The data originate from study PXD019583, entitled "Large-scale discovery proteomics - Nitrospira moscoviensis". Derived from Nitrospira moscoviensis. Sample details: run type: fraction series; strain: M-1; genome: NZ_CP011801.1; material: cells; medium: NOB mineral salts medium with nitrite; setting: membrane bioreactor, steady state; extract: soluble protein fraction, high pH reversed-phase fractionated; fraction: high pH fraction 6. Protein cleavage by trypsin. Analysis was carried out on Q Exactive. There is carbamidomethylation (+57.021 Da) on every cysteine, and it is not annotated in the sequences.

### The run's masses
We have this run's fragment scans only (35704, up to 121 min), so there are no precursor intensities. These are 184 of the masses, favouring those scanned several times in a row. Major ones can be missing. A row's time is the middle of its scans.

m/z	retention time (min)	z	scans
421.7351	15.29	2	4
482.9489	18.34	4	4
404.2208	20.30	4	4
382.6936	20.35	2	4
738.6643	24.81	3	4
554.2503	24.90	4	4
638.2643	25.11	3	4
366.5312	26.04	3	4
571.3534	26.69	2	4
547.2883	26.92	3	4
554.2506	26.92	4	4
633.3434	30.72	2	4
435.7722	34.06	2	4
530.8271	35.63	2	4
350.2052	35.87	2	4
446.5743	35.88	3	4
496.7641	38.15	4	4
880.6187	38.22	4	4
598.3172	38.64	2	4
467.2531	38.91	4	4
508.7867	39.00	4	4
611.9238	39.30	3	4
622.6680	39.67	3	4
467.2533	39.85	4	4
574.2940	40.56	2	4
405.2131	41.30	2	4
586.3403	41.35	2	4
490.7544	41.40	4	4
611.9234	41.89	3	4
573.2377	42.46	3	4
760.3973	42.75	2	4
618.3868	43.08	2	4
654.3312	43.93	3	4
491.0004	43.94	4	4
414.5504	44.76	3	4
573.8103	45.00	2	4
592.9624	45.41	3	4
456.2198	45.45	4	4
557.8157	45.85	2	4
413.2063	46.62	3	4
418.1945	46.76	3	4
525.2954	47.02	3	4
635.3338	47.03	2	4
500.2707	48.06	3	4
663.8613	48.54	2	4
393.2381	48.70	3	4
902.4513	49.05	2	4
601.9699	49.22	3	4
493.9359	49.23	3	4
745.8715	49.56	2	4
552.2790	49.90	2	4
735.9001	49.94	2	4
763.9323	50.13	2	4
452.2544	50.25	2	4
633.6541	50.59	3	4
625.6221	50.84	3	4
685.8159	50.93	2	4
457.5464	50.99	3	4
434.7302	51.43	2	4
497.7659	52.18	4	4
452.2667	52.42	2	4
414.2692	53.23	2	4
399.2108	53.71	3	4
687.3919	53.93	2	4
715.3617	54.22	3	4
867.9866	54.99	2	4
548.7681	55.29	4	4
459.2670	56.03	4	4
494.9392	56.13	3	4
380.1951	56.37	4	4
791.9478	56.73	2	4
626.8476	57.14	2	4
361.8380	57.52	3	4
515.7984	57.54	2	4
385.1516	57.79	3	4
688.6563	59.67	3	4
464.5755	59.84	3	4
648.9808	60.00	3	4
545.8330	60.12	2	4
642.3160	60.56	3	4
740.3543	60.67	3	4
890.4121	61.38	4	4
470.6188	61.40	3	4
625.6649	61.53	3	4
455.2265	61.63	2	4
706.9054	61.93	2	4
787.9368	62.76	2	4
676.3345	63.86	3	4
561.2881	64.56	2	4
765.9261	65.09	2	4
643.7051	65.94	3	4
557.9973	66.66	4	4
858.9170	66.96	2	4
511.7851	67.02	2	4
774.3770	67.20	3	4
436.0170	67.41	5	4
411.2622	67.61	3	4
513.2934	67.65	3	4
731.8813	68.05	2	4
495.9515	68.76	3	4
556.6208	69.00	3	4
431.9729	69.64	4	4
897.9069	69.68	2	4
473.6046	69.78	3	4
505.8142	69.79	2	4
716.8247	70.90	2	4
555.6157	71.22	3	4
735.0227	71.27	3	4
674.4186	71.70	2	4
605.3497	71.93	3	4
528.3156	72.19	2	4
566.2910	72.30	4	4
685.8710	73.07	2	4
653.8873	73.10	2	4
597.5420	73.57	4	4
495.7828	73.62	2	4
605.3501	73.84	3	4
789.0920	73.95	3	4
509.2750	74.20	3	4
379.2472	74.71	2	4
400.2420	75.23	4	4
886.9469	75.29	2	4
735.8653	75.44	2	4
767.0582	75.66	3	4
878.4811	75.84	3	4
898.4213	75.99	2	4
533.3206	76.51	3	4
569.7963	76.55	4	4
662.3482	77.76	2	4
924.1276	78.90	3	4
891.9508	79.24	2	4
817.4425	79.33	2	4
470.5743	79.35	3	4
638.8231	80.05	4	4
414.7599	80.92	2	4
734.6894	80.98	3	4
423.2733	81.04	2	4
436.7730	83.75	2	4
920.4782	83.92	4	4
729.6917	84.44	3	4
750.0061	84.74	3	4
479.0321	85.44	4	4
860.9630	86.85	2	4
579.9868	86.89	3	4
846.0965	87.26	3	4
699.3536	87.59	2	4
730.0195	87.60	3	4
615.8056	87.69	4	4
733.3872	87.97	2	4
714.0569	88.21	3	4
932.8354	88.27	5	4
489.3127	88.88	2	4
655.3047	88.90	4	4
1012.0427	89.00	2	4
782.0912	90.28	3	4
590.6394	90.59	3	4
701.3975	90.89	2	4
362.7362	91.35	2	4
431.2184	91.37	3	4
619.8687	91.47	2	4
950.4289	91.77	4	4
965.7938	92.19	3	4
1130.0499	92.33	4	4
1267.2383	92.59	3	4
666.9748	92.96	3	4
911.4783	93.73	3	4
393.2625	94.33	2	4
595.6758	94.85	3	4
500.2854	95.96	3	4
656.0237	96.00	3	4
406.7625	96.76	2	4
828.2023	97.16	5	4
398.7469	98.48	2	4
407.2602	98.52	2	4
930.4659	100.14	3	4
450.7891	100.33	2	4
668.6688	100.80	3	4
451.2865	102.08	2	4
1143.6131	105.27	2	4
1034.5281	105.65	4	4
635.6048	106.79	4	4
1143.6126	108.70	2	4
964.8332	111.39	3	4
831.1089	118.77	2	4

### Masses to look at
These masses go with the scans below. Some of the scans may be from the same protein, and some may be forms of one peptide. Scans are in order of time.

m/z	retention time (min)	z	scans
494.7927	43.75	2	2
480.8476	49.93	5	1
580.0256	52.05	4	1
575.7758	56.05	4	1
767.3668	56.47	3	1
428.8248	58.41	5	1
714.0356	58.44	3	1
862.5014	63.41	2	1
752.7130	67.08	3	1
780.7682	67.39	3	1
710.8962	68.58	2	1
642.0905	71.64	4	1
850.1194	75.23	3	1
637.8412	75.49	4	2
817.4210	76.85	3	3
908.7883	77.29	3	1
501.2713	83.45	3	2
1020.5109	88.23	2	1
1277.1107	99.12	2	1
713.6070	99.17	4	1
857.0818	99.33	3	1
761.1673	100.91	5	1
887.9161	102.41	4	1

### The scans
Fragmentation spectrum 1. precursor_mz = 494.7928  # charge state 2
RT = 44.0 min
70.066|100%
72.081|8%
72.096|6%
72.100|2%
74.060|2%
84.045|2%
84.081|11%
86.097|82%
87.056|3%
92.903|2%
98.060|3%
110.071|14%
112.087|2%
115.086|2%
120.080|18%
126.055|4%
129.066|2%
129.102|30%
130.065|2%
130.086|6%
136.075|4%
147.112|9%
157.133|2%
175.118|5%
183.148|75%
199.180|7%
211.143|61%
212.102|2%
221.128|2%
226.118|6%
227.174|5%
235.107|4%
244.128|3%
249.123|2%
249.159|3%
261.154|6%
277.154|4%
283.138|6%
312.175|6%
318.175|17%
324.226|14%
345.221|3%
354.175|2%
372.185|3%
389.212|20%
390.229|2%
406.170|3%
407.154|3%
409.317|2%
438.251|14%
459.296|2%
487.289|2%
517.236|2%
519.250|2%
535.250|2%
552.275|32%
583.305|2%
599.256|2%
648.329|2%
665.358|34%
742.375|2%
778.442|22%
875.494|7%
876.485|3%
Possible sequences:
- LPLIYAGNK (almost certain)
Explained peaks:
- y1, 147.11
- y2, 261.15
- y3, 318.18
- y4, 389.21
- y5, 552.28
- y6, 665.36
- y7, 778.44
- y8, 875.49
- y8 2+, 438.25
- b2, 211.14
- b3, 324.23
- y1-H2O, 129.10
- y1-NH3, 130.09
- y2-NH3, 244.13
- y4-NH3, 372.19
- y5-NH3, 535.25
- y6-NH3, 648.33
- a2, 183.15
- internal AG, 129.07
- internal LI-CO, 199.18
- internal LI, 227.17
- internal YA, 235.11
- internal IY-CO, 249.16
- internal IY, 277.15
- internal YAGN, 406.17
- internal PLIY, 487.29
- immonium P, 70.07
- immonium K-NH3, 84.08
- immonium L/I, 86.10
- immonium N, 87.06
- immonium Y, 136.08

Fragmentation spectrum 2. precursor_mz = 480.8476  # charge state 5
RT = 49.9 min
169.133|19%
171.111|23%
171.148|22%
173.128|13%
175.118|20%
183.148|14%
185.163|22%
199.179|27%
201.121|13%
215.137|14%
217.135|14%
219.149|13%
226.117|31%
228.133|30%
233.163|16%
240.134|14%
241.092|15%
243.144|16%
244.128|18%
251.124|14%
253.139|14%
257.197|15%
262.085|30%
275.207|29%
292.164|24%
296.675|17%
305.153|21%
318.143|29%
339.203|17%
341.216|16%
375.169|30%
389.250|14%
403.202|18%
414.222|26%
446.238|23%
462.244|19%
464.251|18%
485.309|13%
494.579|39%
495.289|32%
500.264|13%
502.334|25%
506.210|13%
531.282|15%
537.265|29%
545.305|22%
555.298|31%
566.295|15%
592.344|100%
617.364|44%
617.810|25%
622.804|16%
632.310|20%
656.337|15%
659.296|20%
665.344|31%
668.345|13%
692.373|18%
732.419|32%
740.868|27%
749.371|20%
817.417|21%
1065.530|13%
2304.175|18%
Possible sequences:
- DKIHDVFLEHVM(ox)QQAPGYKK selected as M+1 (highly likely)
Explained peaks:
- y2, 275.21
- y4, 495.29
- y5, 592.34
- y5 2+, 296.68
- b2, 244.13
- b5 2+, 305.15
- b10 2+, 617.81
- b12 2+, 740.87
- y2-H2O, 257.20
- b2-H2O, 226.12
- b3-H2O, 339.20
- internal PGY, 318.14
- internal VM(ox)Q, 375.17
- internal PGYK, 446.24

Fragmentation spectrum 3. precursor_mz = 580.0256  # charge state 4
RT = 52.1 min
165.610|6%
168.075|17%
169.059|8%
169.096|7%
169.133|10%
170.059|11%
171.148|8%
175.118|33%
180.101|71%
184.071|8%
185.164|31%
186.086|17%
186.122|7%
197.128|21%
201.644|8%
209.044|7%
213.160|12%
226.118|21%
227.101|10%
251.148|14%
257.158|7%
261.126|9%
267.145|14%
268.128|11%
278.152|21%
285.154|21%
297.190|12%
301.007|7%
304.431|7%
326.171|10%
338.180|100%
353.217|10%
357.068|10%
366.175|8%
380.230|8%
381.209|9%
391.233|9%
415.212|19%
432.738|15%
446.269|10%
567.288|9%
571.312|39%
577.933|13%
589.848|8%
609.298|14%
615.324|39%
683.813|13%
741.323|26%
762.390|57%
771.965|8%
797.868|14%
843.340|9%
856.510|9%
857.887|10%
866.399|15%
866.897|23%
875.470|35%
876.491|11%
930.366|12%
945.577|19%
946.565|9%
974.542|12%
Possible sequences:
- LM(ox)GPAVHIDVSGPCAADRDYR selected as M+1 (highly likely)
Explained peaks:
- y1, 175.12
- y2, 338.18
- y4, 609.30
- y7, 866.40
- y12 2+, 683.81
- y13 2+, 741.32
- y14 2+, 797.87
- y15 3+, 577.93
- b2, 261.13
- y15-NH3 2+, 857.89
- b2-CH4SO, 197.13
- b6-H2O, 567.29
- internal GPA, 226.12
- internal HID, 366.18

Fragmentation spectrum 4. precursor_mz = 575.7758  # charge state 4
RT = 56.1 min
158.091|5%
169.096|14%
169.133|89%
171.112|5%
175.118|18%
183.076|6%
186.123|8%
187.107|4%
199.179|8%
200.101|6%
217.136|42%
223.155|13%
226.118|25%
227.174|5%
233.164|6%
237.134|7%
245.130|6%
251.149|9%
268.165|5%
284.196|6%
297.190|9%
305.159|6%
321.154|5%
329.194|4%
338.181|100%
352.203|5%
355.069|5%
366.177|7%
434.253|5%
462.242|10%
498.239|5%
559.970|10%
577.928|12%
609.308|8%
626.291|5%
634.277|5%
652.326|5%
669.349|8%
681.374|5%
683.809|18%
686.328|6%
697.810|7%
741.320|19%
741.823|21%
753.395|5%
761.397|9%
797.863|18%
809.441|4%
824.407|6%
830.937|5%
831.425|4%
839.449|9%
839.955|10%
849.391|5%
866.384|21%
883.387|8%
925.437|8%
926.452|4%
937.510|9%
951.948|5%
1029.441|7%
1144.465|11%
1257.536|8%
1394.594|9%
Possible sequences:
- LMGPAVHIDVSGPCAADRDYR (highly likely)
Explained peaks:
- y1, 175.12
- y2, 338.18
- y4, 609.31
- y4 2+, 305.16
- y11 2+, 634.28
- y12 2+, 683.81
- y13 2+, 741.32
- y14 2+, 797.86
- y15 2+, 866.38
- y15 3+, 577.93
- b2, 245.13
- y1-NH3, 158.09
- y2-NH3, 321.15
- a2, 217.14
- internal GPA, 226.12
- internal PAV, 268.17
- internal HID, 366.18
- y13 2+ isotope, 741.82

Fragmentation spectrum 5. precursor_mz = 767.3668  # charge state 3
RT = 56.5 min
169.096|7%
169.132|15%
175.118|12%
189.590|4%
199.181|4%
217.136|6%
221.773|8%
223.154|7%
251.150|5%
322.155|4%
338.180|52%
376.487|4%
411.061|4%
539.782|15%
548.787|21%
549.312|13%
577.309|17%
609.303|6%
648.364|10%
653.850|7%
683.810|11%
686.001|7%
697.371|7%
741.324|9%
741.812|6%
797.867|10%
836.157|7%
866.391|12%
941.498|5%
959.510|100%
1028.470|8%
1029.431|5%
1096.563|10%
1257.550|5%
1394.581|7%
Same neutral mass as scan 4, in a different charge state and at about the same time. Recurring here: that scan's y1, y2, y4, y12 2+, y13 2+, y14 2+ and y15 2+.
Possible sequences:
- LMGPAVHIDVSGPCAADRDYR (highly likely)
Explained peaks:
- y1, 175.12
- y2, 338.18
- y4, 609.30
- y12 2+, 683.81
- y13 2+, 741.32
- y14 2+, 797.87
- y15 2+, 866.39
- y19 2+, 1028.47
- a2, 217.14

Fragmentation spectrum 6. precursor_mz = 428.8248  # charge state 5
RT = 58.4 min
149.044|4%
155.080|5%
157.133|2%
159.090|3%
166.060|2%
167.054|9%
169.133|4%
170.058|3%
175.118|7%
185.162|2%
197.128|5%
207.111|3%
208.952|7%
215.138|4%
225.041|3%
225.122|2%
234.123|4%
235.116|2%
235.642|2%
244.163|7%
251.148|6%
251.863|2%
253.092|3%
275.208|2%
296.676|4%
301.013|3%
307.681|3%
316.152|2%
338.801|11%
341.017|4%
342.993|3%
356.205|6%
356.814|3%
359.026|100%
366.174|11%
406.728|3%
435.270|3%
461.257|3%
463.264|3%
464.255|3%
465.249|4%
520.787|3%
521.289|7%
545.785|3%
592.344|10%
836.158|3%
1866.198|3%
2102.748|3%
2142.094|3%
Possible sequences:
- IHDVFLEHVMQQAPGYKK (highly likely)
Explained peaks:
- y2, 275.21
- y5, 592.34
- y5 2+, 296.68
- b2, 251.15
- b3, 366.17
- b4, 465.25
- b9 2+, 545.79

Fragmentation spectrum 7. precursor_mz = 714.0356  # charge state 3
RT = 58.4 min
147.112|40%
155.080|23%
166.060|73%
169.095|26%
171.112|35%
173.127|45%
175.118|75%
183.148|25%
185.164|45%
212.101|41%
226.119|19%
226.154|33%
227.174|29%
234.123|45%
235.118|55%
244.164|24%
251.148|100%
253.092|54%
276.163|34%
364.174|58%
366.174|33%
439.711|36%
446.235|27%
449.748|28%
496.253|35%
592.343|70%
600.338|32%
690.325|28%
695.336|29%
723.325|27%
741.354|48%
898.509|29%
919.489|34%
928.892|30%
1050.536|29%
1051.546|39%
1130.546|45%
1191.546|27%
The same neutral mass as scan 6, at another charge and at about the same time. Shared peaks include scan 6's b2, b3 and y5.
Possible sequences:
- IHDVFLEHVMQQAPGYKK (highly likely)
Explained peaks:
- y1, 147.11
- y5, 592.34
- y8, 919.49
- y9, 1050.54
- b2, 251.15
- b3, 366.17
- b8 2+, 496.25
- internal APG, 226.12
- internal PGYK, 446.24

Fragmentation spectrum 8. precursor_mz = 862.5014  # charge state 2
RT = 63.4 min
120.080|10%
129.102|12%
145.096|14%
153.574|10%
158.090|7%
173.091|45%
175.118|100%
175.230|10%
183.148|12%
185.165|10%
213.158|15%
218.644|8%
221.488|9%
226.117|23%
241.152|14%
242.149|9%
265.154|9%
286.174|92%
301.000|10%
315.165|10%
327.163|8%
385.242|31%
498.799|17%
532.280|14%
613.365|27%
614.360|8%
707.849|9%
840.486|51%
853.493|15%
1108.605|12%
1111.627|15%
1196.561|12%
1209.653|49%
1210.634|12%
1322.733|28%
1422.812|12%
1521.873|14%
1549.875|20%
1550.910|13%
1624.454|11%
Possible sequences:
- TALVITENIRPVLER (highly likely)
Explained peaks:
- y1, 175.12
- y5, 613.37
- y8 2+, 498.80
- b2, 173.09
- b3, 286.17
- b4, 385.24
- b14, 1549.88
- y1-NH3, 158.09
- y9-NH3, 1108.61
- y10-NH3, 1209.65
- y11-NH3, 1322.73
- a2, 145.10
- precursor-H2O 2+, 853.49
- internal LV-CO, 185.17
- internal LV, 213.16

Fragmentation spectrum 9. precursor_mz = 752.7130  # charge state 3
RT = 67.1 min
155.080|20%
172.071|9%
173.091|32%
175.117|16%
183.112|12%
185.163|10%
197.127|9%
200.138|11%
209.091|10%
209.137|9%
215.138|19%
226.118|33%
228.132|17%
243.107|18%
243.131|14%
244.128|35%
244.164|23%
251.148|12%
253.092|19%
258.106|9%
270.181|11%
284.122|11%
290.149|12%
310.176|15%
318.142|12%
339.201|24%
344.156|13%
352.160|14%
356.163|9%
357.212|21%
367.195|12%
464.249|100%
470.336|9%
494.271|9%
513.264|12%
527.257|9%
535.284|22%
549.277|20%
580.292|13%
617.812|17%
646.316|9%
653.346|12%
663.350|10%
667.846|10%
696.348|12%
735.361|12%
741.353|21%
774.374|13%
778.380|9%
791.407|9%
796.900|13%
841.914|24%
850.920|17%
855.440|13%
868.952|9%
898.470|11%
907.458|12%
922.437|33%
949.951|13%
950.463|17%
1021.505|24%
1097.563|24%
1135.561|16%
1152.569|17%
Possible sequences:
- DKIHDVFLEHVMQQAPGYK selected as M+1 (almost certain)
Explained peaks:
- y2, 310.18
- y3, 367.20
- y4, 464.25
- y5, 535.28
- y6, 663.35
- y7, 791.41
- y8, 922.44
- y9, 1021.51
- y13 2+, 774.37
- y16 2+, 949.95
- b2, 244.13
- b3, 357.21
- b4, 494.27
- b7, 855.44
- b9, 1097.56
- b9 2+, 549.28
- b10 2+, 617.81
- b13 2+, 796.90
- y6-NH3, 646.32
- b2-H2O, 226.12
- b3-H2O, 339.20
- internal PG, 155.08
- internal LE-CO, 215.14
- internal LE, 243.13
- internal IH, 251.15
- internal HD, 253.09
- internal PGY, 318.14
- internal HDV, 352.16
- internal FLEH, 527.26

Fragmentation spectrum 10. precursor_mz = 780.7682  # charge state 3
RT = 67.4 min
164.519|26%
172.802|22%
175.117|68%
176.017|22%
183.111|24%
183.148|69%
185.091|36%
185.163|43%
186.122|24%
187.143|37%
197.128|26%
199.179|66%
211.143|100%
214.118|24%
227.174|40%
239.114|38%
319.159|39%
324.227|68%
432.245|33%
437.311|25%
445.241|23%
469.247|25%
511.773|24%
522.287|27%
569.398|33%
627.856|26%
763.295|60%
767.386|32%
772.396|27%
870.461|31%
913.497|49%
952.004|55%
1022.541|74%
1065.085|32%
Possible sequences:
- LPLIYAGNKDARPQIASVLGDK selected as M+1 (highly likely)
Explained peaks:
- y3, 319.16
- y4, 432.25
- y12 2+, 627.86
- y17 2+, 870.46
- y18 2+, 952.00
- y20 2+, 1065.09
- b2, 211.14
- b3, 324.23
- b4, 437.31
- y9-NH3, 913.50
- a2, 183.15

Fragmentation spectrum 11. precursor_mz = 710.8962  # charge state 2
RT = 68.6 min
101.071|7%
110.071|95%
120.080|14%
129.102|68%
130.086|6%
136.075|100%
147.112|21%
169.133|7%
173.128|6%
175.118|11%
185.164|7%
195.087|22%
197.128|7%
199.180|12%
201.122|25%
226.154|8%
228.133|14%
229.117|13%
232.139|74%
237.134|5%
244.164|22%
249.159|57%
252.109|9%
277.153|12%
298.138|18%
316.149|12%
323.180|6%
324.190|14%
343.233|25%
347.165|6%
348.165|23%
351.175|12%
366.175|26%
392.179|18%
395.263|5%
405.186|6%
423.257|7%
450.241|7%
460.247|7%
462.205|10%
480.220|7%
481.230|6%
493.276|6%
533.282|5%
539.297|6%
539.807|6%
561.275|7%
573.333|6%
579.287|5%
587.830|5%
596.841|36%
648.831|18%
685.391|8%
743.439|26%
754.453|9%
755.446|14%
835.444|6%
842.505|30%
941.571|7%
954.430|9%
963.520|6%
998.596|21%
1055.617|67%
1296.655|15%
Possible sequences:
- EVHGGVVGLLLDGR (almost certain)
Explained peaks:
- y1, 175.12
- y2, 232.14
- y3, 347.17
- y4, 460.25
- y5, 573.33
- y7, 743.44
- y8, 842.51
- y9, 941.57
- y10, 998.60
- y11, 1055.62
- y12 2+, 596.84
- b2, 229.12
- b3, 366.18
- b5, 480.22
- b6, 579.29
- y12-H2O 2+, 587.83
- b3-H2O, 348.17
- b4-H2O, 405.19
- b5-H2O, 462.21
- b6-H2O, 561.28
- a2, 201.12
- internal HG, 195.09
- internal VH, 237.13
- internal HGG, 252.11
- internal VHGG, 351.18
- immonium H, 110.07

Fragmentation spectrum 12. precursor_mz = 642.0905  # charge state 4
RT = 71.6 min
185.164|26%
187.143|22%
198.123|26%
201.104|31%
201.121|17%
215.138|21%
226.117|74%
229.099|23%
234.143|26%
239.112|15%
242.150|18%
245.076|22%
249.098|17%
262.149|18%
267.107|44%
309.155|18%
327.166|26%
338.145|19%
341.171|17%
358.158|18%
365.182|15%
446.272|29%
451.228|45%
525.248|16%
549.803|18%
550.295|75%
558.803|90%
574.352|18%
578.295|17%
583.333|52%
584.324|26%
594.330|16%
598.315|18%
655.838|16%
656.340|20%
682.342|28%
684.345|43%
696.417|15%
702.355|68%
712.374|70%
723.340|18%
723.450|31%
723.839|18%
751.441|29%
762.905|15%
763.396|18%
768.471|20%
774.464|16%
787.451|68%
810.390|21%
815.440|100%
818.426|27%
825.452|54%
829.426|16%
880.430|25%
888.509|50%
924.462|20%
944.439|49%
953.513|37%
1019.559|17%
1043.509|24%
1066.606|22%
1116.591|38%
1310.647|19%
Possible sequences:
- M(ox)VRPTTIPQTLDELQIEHAISR selected as M+1 (almost certain)
Explained peaks:
- y2, 262.15
- y4, 446.27
- y5, 583.33
- y6, 712.37
- y7, 825.45
- y8, 953.51
- y9, 1066.61
- y10 2+, 598.32
- y11, 1310.65
- y11 2+, 655.84
- y13 2+, 762.91
- b6, 702.36
- b7, 815.44
- y14-NH3 2+, 818.43
- b2-H2O, 229.10
- b6-H2O, 684.35
- b7-CH4SO, 751.44
- a7, 787.45
- internal PQT-H2O, 309.16
- internal PQT, 327.17
- internal EHA, 338.15
- internal LDE, 358.16
- internal IEHA, 451.23
- y11 2+ isotope, 656.34

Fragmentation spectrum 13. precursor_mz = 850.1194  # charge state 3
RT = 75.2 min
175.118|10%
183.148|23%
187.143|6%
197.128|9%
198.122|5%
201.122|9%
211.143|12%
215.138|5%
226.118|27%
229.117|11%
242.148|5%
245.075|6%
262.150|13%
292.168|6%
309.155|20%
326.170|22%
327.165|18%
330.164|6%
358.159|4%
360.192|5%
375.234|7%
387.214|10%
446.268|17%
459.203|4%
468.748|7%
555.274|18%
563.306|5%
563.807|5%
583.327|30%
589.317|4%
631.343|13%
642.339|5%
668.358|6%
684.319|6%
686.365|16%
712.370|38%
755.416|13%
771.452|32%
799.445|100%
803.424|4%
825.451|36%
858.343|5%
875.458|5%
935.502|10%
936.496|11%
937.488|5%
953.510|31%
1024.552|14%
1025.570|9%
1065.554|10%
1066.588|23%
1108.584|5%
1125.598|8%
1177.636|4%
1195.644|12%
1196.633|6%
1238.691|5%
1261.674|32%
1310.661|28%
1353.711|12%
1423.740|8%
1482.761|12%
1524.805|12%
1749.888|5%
Possible sequences:
- MVRPTTIPQTLDELQIEHAISR (almost certain)
Explained peaks:
- y1, 175.12
- y2, 262.15
- y3, 375.23
- y4, 446.27
- y5, 583.33
- y5 2+, 292.17
- y6, 712.37
- y7, 825.45
- y8, 953.51
- y9, 1066.59
- y10, 1195.64
- y11, 1310.66
- y12, 1423.74
- y13, 1524.81
- y15, 1749.89
- y15 2+, 875.46
- b3, 387.21
- b6, 686.37
- b7, 799.45
- b9, 1024.55
- b10, 1125.60
- b10 2+, 563.31
- b11, 1238.69
- b12, 1353.71
- b13, 1482.76
- y8-H2O, 935.50
- y8-NH3, 936.50
- y8-NH3 2+, 468.75
- y10-H2O, 1177.64
- y10-H2O 2+, 589.32
- b6-H2O, 668.36
- b10-NH3, 1108.58
- a7, 771.45
- internal IP-CO, 183.15
- internal TI-CO, 187.14
- internal TI-H2O, 197.13
- internal PQ-CO, 198.12
- internal IS, 201.12
- internal IP, 211.14
- internal TI, 215.14
- internal PQ, 226.12
- internal LD, 229.12
- internal LQ, 242.15
- internal DE, 245.08
- internal PQT-H2O, 309.16
- internal PQT, 327.17
- internal TLD, 330.16
- internal LDE, 358.16
- internal TLDE, 459.20
- internal PQTLD, 555.27
- internal PQTLDE, 684.32
- b10 2+ isotope, 563.81

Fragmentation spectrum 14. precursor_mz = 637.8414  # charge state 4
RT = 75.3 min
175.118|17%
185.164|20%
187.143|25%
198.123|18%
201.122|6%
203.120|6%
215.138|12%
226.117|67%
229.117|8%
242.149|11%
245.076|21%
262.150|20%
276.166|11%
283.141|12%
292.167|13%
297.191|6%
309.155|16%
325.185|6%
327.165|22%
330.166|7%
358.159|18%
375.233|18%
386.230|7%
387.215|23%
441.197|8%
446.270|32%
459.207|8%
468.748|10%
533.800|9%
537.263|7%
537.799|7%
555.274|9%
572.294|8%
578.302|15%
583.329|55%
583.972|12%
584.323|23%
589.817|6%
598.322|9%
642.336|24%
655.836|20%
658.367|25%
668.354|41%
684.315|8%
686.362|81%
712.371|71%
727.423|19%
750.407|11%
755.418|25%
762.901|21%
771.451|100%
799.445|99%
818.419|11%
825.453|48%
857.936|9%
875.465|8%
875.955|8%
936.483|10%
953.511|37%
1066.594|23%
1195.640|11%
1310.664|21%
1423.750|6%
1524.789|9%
Same neutral mass as scan 13, at another charge and at about the same time. The peaks in common include that scan's y6, y7, y8, y9, y10, y11, y12 and y13.
Possible sequences:
- MVRPTTIPQTLDELQIEHAISR (almost certain)
Explained peaks:
- y1, 175.12
- y2, 262.15
- y3, 375.23
- y4, 446.27
- y5, 583.33
- y5 2+, 292.17
- y6, 712.37
- y7, 825.45
- y8, 953.51
- y9, 1066.59
- y9 2+, 533.80
- y10, 1195.64
- y10 2+, 598.32
- y11, 1310.66
- y11 2+, 655.84
- y12, 1423.75
- y13, 1524.79
- y13 2+, 762.90
- y15 3+, 583.97
- b3, 387.22
- b6, 686.36
- b7, 799.45
- y8-NH3, 936.48
- y8-NH3 2+, 468.75
- y14-NH3 2+, 818.42
- b6-H2O, 668.35
- a2, 203.12
- a6, 658.37
- a7, 771.45
- internal TI-CO, 187.14
- internal PQ-CO, 198.12
- internal IS, 201.12
- internal TI, 215.14
- internal PQ, 226.12
- internal LD, 229.12
- internal LQ, 242.15
- internal DE, 245.08
- internal PQT-H2O, 309.16
- internal PQT, 327.17
- internal TLD, 330.17
- internal LDE, 358.16
- internal TLDE, 459.21
- internal PQTLD, 555.27
- internal PQTLDE, 684.32

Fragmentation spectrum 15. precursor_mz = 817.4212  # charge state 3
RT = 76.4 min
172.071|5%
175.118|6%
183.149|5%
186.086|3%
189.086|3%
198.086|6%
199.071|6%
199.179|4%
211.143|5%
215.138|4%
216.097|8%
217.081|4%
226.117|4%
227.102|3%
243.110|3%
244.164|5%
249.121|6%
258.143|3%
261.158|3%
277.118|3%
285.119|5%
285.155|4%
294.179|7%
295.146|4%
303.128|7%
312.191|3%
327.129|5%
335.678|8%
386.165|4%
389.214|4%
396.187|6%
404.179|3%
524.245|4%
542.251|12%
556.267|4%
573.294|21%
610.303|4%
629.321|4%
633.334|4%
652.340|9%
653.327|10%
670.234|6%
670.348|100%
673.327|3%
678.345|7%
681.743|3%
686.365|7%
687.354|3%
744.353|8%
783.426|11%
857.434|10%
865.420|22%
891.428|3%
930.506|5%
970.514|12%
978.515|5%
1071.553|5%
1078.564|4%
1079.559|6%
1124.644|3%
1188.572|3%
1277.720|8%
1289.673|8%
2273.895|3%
Possible sequences:
- GNIKDTDLITSNTFFLPPSNQK (almost certain)
Explained peaks:
- y3, 389.21
- y5, 573.29
- y6, 670.35
- y6 2+, 335.68
- y7, 783.43
- y8, 930.51
- b2, 172.07
- b3, 285.16
- b6, 629.32
- b7, 744.35
- b8, 857.43
- b9, 970.51
- b10, 1071.55
- b13 2+, 687.35
- y2-NH3, 258.14
- y5-NH3, 556.27
- y6-H2O, 652.34
- y6-NH3, 653.33
- b13-H2O 2+, 678.35
- b20-H2O 2+, 1079.56
- internal LP-CO, 183.15
- internal TS, 189.09
- internal NT-H2O, 198.09
- internal DT-H2O, 199.07
- internal LP, 211.14
- internal IT, 215.14
- internal NT, 216.10
- internal DT, 217.08
- internal NQ, 243.11
- internal TF, 249.12
- internal FL, 261.16
- internal TSN-H2O, 285.12
- internal TSN, 303.13
- internal TFF, 396.19
- internal TSNT, 404.18
- internal PPSNQ, 524.25

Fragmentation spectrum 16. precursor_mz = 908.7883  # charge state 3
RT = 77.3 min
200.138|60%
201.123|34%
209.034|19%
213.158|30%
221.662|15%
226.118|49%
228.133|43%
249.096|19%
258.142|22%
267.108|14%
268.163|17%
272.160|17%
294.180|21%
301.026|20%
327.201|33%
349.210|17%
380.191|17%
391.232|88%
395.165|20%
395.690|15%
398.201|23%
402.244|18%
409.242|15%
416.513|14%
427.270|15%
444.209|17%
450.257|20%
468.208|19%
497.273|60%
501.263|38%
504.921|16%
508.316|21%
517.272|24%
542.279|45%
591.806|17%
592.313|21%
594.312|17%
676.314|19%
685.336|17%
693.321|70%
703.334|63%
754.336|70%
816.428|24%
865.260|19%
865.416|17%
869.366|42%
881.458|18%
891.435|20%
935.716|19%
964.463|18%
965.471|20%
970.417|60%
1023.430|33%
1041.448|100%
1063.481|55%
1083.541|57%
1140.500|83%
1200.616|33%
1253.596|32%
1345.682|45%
Possible sequences:
- TAVPGAPDSPAPPLTVIVATDCGSTTTK (highly likely)
Explained peaks:
- y3, 349.21
- y4, 450.26
- y6, 594.31
- y7, 754.34
- y8, 869.37
- y9, 970.42
- y10, 1041.45
- y11, 1140.50
- y12, 1253.60
- b3, 272.16
- b6, 497.27
- b11, 964.46
- y10-H2O, 1023.43
- internal PGA, 226.12
- internal AVP, 268.16
- internal PPLT, 409.24
- internal PDSPA, 468.21
- internal PPLTV, 508.32
- b11 isotope, 965.47
Likely interfering peptide: NLVSGIGQSCFGGANAQSCLGEDNLR, 3+, precursor 908.75. Ions: b2 228.13, b3 327.20, y3 402.24, y4 517.27, y6 703.33, y9 1063.48

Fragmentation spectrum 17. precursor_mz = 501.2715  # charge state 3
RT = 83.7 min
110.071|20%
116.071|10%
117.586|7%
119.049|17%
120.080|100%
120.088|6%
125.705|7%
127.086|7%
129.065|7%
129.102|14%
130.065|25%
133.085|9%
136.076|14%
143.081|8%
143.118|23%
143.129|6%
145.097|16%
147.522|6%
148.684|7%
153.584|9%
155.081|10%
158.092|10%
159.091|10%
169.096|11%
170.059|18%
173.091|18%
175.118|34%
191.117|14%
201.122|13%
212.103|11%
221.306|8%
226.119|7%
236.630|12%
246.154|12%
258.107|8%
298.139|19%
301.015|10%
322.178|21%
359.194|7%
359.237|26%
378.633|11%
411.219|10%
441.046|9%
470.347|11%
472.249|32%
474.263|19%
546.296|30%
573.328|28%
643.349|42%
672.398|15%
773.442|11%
Possible sequences: none found

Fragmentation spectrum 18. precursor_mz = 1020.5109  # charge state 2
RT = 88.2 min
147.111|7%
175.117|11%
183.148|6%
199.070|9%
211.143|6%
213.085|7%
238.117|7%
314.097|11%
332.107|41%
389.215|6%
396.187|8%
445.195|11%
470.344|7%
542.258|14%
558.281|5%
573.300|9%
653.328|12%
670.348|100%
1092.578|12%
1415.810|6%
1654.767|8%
Possible sequences:
- DTDLITSNTFFLPPSNQK selected as M+2 (highly likely)
Explained peaks:
- y1, 147.11
- y3, 389.22
- y5, 573.30
- y6, 670.35
- b3, 332.11
- b4, 445.20
- b5, 558.28
- y6-NH3, 653.33
- b2-H2O, 199.07
- b3-H2O, 314.10
- internal LP-CO, 183.15
- internal LP, 211.14
- internal PPSN, 396.19

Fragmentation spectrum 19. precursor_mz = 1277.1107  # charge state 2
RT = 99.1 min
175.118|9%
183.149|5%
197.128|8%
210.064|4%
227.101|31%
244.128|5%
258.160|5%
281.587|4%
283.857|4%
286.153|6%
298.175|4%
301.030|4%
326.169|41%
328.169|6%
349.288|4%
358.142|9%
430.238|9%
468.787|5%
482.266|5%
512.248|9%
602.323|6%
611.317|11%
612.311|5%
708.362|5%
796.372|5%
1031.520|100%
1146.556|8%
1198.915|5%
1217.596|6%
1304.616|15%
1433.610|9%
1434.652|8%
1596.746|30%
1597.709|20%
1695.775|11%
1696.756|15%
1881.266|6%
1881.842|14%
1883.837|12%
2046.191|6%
Possible sequences:
- ITMPEVWVYESADPNAFATGPTR selected as M+1 (highly likely)
Explained peaks:
- y1, 175.12
- y4, 430.24
- y6, 602.32
- y10, 1031.52
- y11, 1146.56
- y12, 1217.60
- y13, 1304.62
- y15, 1596.75
- y16, 1695.78
- y17, 1881.84
- y2-H2O, 258.16
- b2-H2O, 197.13
- b3-H2O, 328.17
- internal PE, 227.10
- internal VW, 286.15
- internal PEV, 326.17
- internal MPE, 358.14
- internal PEVW, 512.25
- internal PEVWV, 611.32

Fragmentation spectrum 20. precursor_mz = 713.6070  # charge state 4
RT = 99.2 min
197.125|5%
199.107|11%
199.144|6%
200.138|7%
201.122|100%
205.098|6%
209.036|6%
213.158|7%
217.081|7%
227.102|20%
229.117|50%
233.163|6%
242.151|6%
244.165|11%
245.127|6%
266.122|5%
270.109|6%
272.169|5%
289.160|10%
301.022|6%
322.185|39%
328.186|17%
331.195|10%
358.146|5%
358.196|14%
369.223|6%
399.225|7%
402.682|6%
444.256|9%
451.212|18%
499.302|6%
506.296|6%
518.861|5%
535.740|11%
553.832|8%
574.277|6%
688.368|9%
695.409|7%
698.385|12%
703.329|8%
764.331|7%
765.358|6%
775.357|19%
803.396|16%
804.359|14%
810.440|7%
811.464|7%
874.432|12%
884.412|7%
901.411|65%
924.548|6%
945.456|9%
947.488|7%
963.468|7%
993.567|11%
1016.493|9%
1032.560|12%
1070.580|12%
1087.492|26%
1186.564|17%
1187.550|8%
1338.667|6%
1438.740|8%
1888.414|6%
Possible sequences:
- DIVAVDLTHPFAADTVVWPTEHDFR (highly likely)
Explained peaks:
- y2, 322.19
- y4, 574.28
- y5, 703.33
- y6, 804.36
- y6 2+, 402.68
- y7, 901.41
- y7 2+, 451.21
- y8, 1087.49
- y9, 1186.56
- b2, 229.12
- b3, 328.19
- b4, 399.23
- y8-NH3 2+, 535.74
- a2, 201.12
- internal PT, 199.11
- internal VV, 199.14
- internal IV, 213.16
- internal DT, 217.08
- internal PF, 245.13

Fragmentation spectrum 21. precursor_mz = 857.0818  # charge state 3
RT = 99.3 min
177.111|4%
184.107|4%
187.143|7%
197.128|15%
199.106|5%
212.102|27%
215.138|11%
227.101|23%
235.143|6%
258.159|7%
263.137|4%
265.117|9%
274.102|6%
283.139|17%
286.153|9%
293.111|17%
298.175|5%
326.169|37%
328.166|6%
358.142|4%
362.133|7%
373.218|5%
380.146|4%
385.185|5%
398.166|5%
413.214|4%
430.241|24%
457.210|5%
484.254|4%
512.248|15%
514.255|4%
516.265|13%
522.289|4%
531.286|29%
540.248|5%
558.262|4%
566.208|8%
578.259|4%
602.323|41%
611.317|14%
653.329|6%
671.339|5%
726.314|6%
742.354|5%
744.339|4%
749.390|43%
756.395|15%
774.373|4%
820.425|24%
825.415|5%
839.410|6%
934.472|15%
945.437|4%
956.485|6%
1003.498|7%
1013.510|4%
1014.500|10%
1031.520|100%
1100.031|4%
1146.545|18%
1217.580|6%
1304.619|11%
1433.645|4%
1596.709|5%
Possible sequences:
- ITMPEVW(ox)VYESADPNAFATGPTR selected as M+1 (highly likely)
Explained peaks:
- y3, 373.22
- y4, 430.24
- y5, 531.29
- y6, 602.32
- y7, 749.39
- y8, 820.43
- y9, 934.47
- y10, 1031.52
- y10 2+, 516.27
- y11, 1146.55
- y12, 1217.58
- y13, 1304.62
- y14, 1433.65
- y15, 1596.71
- b2, 215.14
- b6, 671.34
- y4-NH3, 413.21
- y5-NH3, 514.26
- y10-H2O, 1013.51
- y10-NH3, 1014.50
- b2-H2O, 197.13
- b3-H2O, 328.17
- b6-H2O, 653.33
- a2, 187.14
- internal PN-CO, 184.11
- internal PT, 199.11
- internal PN, 212.10
- internal PE, 227.10
- internal VY-CO, 235.14
- internal VY, 263.14
- internal YE-CO, 265.12
- internal SAD, 274.10
- internal PNA, 283.14
- internal YE, 293.11
- internal PEV, 326.17
- internal MPE, 358.14
- internal YES-H2O, 362.13
- internal YES, 380.15
- internal ADPN, 398.17
- internal MPEV, 457.21

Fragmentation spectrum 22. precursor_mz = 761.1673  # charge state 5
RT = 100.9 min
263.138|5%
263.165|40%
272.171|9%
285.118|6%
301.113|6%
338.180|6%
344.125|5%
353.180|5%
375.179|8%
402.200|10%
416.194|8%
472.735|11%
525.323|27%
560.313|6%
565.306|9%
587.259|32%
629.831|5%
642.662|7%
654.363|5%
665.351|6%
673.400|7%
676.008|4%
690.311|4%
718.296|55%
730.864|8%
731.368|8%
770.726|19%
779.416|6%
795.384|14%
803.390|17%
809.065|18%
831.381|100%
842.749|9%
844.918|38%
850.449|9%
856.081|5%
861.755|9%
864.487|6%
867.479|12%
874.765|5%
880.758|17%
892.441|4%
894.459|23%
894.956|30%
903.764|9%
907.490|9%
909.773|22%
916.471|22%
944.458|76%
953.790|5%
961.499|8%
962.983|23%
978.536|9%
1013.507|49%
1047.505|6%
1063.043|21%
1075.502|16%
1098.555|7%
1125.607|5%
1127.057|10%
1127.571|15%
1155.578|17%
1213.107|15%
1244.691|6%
Possible sequences:
- SMRPDMILMSGGTDGGAVTHVVEMAEYVAAAEPRPR (almost certain)
Explained peaks:
- y2, 272.17
- y4, 525.32
- y4 2+, 263.17
- y5, 654.36
- y8, 867.48
- y10 2+, 565.31
- y11 2+, 629.83
- y12 2+, 665.35
- y13 2+, 730.86
- y14 2+, 795.38
- y15 2+, 844.92
- y16 2+, 894.46
- y17 2+, 962.98
- y18 2+, 1013.51
- y18 3+, 676.01
- y19 2+, 1063.04
- y20 2+, 1098.56
- y21 2+, 1127.06
- y22 2+, 1155.58
- y22 3+, 770.73
- y23 2+, 1213.11
- y23 3+, 809.07
- y24 3+, 842.75
- y25 3+, 861.76
- y26 3+, 880.76
- y27 3+, 909.77
- b3, 375.18
- b5, 587.26
- b6, 718.30
- b7, 831.38
- b7 2+, 416.19
- b8, 944.46
- b8 2+, 472.74
- b9, 1075.50
- y7-NH3, 779.42
- y8-NH3, 850.45
- a7, 803.39
- a8, 916.47
- a9, 1047.51
- internal YV, 263.14
- internal DGGA, 301.11
- internal VTH, 338.18
- internal PDM, 344.13
- y13 2+ isotope, 731.37
- y16 2+ isotope, 894.96

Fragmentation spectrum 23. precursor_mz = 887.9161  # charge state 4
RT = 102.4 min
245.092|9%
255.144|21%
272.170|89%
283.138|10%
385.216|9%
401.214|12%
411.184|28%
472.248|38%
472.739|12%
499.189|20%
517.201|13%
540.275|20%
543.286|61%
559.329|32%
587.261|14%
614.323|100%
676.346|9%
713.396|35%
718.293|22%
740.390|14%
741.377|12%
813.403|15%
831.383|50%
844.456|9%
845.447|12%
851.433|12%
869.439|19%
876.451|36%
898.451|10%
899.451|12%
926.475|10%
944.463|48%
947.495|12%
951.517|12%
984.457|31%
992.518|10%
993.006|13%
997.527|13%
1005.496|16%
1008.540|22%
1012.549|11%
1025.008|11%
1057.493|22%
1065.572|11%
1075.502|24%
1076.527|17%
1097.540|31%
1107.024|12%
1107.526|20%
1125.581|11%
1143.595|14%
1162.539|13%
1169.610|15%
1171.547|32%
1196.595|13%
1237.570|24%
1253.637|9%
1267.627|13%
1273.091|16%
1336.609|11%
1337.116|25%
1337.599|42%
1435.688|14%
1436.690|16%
Relative to scan 22, this peptide measures about 253.16 Da lighter. Shared peaks include scan 22's b5, b6, b7, b8, b8 2+, b9 and y2. Shifted by that mass: that scan's y8 to 614.32 (y6 here).
Possible sequences:
- SMRPDMILMSGGTDGGAVTHVVEMAEYVAAAEPR (almost certain)
Explained peaks:
- y2, 272.17
- y3, 401.21
- y4, 472.25
- y5, 543.29
- y6, 614.32
- y7, 713.40
- y8, 876.45
- y9, 1005.50
- y10, 1076.53
- y12, 1336.61
- y13, 1435.69
- y25 2+, 1237.57
- b5, 587.26
- b6, 718.29
- b7, 831.38
- b8, 944.46
- b8 2+, 472.74
- b9, 1075.50
- b10, 1162.54
- b21 2+, 1057.49
- b22 2+, 1107.02
- b23 2+, 1171.55
- b26 2+, 1337.12
- y2-NH3, 255.14
- b22 2+ isotope, 1107.53
- y13 isotope, 1436.69

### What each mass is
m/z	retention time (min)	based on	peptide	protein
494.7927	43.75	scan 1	LPLIYAGNK	Methylaspartate mutase (A0A0K2GFF6)
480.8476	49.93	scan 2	DKIHDVFLEHVM(ox)QQAPGYKK selected as M+1	Methylaspartate mutase (A0A0K2GFF6)
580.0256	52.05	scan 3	LM(ox)GPAVHIDVSGPCAADRDYR selected as M+1	Putative cyclase (A0A0K2GCQ4)
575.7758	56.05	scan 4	LMGPAVHIDVSGPCAADRDYR	Putative cyclase (A0A0K2GCQ4)
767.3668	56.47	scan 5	LMGPAVHIDVSGPCAADRDYR	Putative cyclase (A0A0K2GCQ4)
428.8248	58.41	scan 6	IHDVFLEHVMQQAPGYKK	Methylaspartate mutase (A0A0K2GFF6)
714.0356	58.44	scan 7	IHDVFLEHVMQQAPGYKK	Methylaspartate mutase (A0A0K2GFF6)
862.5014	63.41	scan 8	TALVITENIRPVLER	Methylaspartate mutase (A0A0K2GFF6)
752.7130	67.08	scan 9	DKIHDVFLEHVMQQAPGYK selected as M+1	Methylaspartate mutase (A0A0K2GFF6)
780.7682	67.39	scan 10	LPLIYAGNKDARPQIASVLGDK selected as M+1	Methylaspartate mutase (A0A0K2GFF6)
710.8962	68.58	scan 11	EVHGGVVGLLLDGR	Methylaspartate mutase (A0A0K2GFF6)
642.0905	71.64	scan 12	M(ox)VRPTTIPQTLDELQIEHAISR selected as M+1	Methylaspartate mutase (A0A0K2GFF6)
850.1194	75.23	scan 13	MVRPTTIPQTLDELQIEHAISR	Methylaspartate mutase (A0A0K2GFF6)
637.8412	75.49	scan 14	MVRPTTIPQTLDELQIEHAISR	Methylaspartate mutase (A0A0K2GFF6)
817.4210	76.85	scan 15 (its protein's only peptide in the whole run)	GNIKDTDLITSNTFFLPPSNQK	Putative Lipoprotein, TraT related (A0A0K2GJT5) (rests on one peptide)
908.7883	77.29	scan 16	TAVPGAPDSPAPPLTVIVATDCGSTTTK	Methylaspartate mutase (A0A0K2GFF6)
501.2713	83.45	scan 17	unknown	-
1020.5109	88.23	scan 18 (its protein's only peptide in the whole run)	DTDLITSNTFFLPPSNQK selected as M+2	Putative Lipoprotein, TraT related (A0A0K2GJT5) (rests on one peptide)
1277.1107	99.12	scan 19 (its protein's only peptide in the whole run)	ITMPEVWVYESADPNAFATGPTR selected as M+1	htpX (rests on one peptide)
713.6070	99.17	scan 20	DIVAVDLTHPFAADTVVWPTEHDFR	Putative cyclase (A0A0K2GCQ4)
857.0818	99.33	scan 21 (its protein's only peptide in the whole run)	ITMPEVW(ox)VYESADPNAFATGPTR selected as M+1	htpX (rests on one peptide)
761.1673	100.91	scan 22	SMRPDMILMSGGTDGGAVTHVVEMAEYVAAAEPRPR	Methylaspartate mutase (A0A0K2GFF6)
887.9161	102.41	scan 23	SMRPDMILMSGGTDGGAVTHVVEMAEYVAAAEPR	Methylaspartate mutase (A0A0K2GFF6)

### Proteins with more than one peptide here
- Scans 1, 2, 6, 7, 8, 9, 10, 11, 12, 13, 14, 16, 22 and 23: 11 peptides of Methylaspartate mutase (NITMOv2_3302, A0A0K2GFF6). These scans cover residues 2-29, 160-195, 202-238, 246-265, 363-384 and 570-583 of its 615 residues.
- Scans 3, 4, 5 and 20: 2 peptides of Putative cyclase (NITMOv2_2228, A0A0K2GCQ4). These scans cover residues 38-62 and 113-133 of its 276 residues.
- Scans 15 and 18: 2 peptides of Putative Lipoprotein, TraT related (NITMOv2_4833, A0A0K2GJT5). These scans cover residues 19-40 of its 236 residues.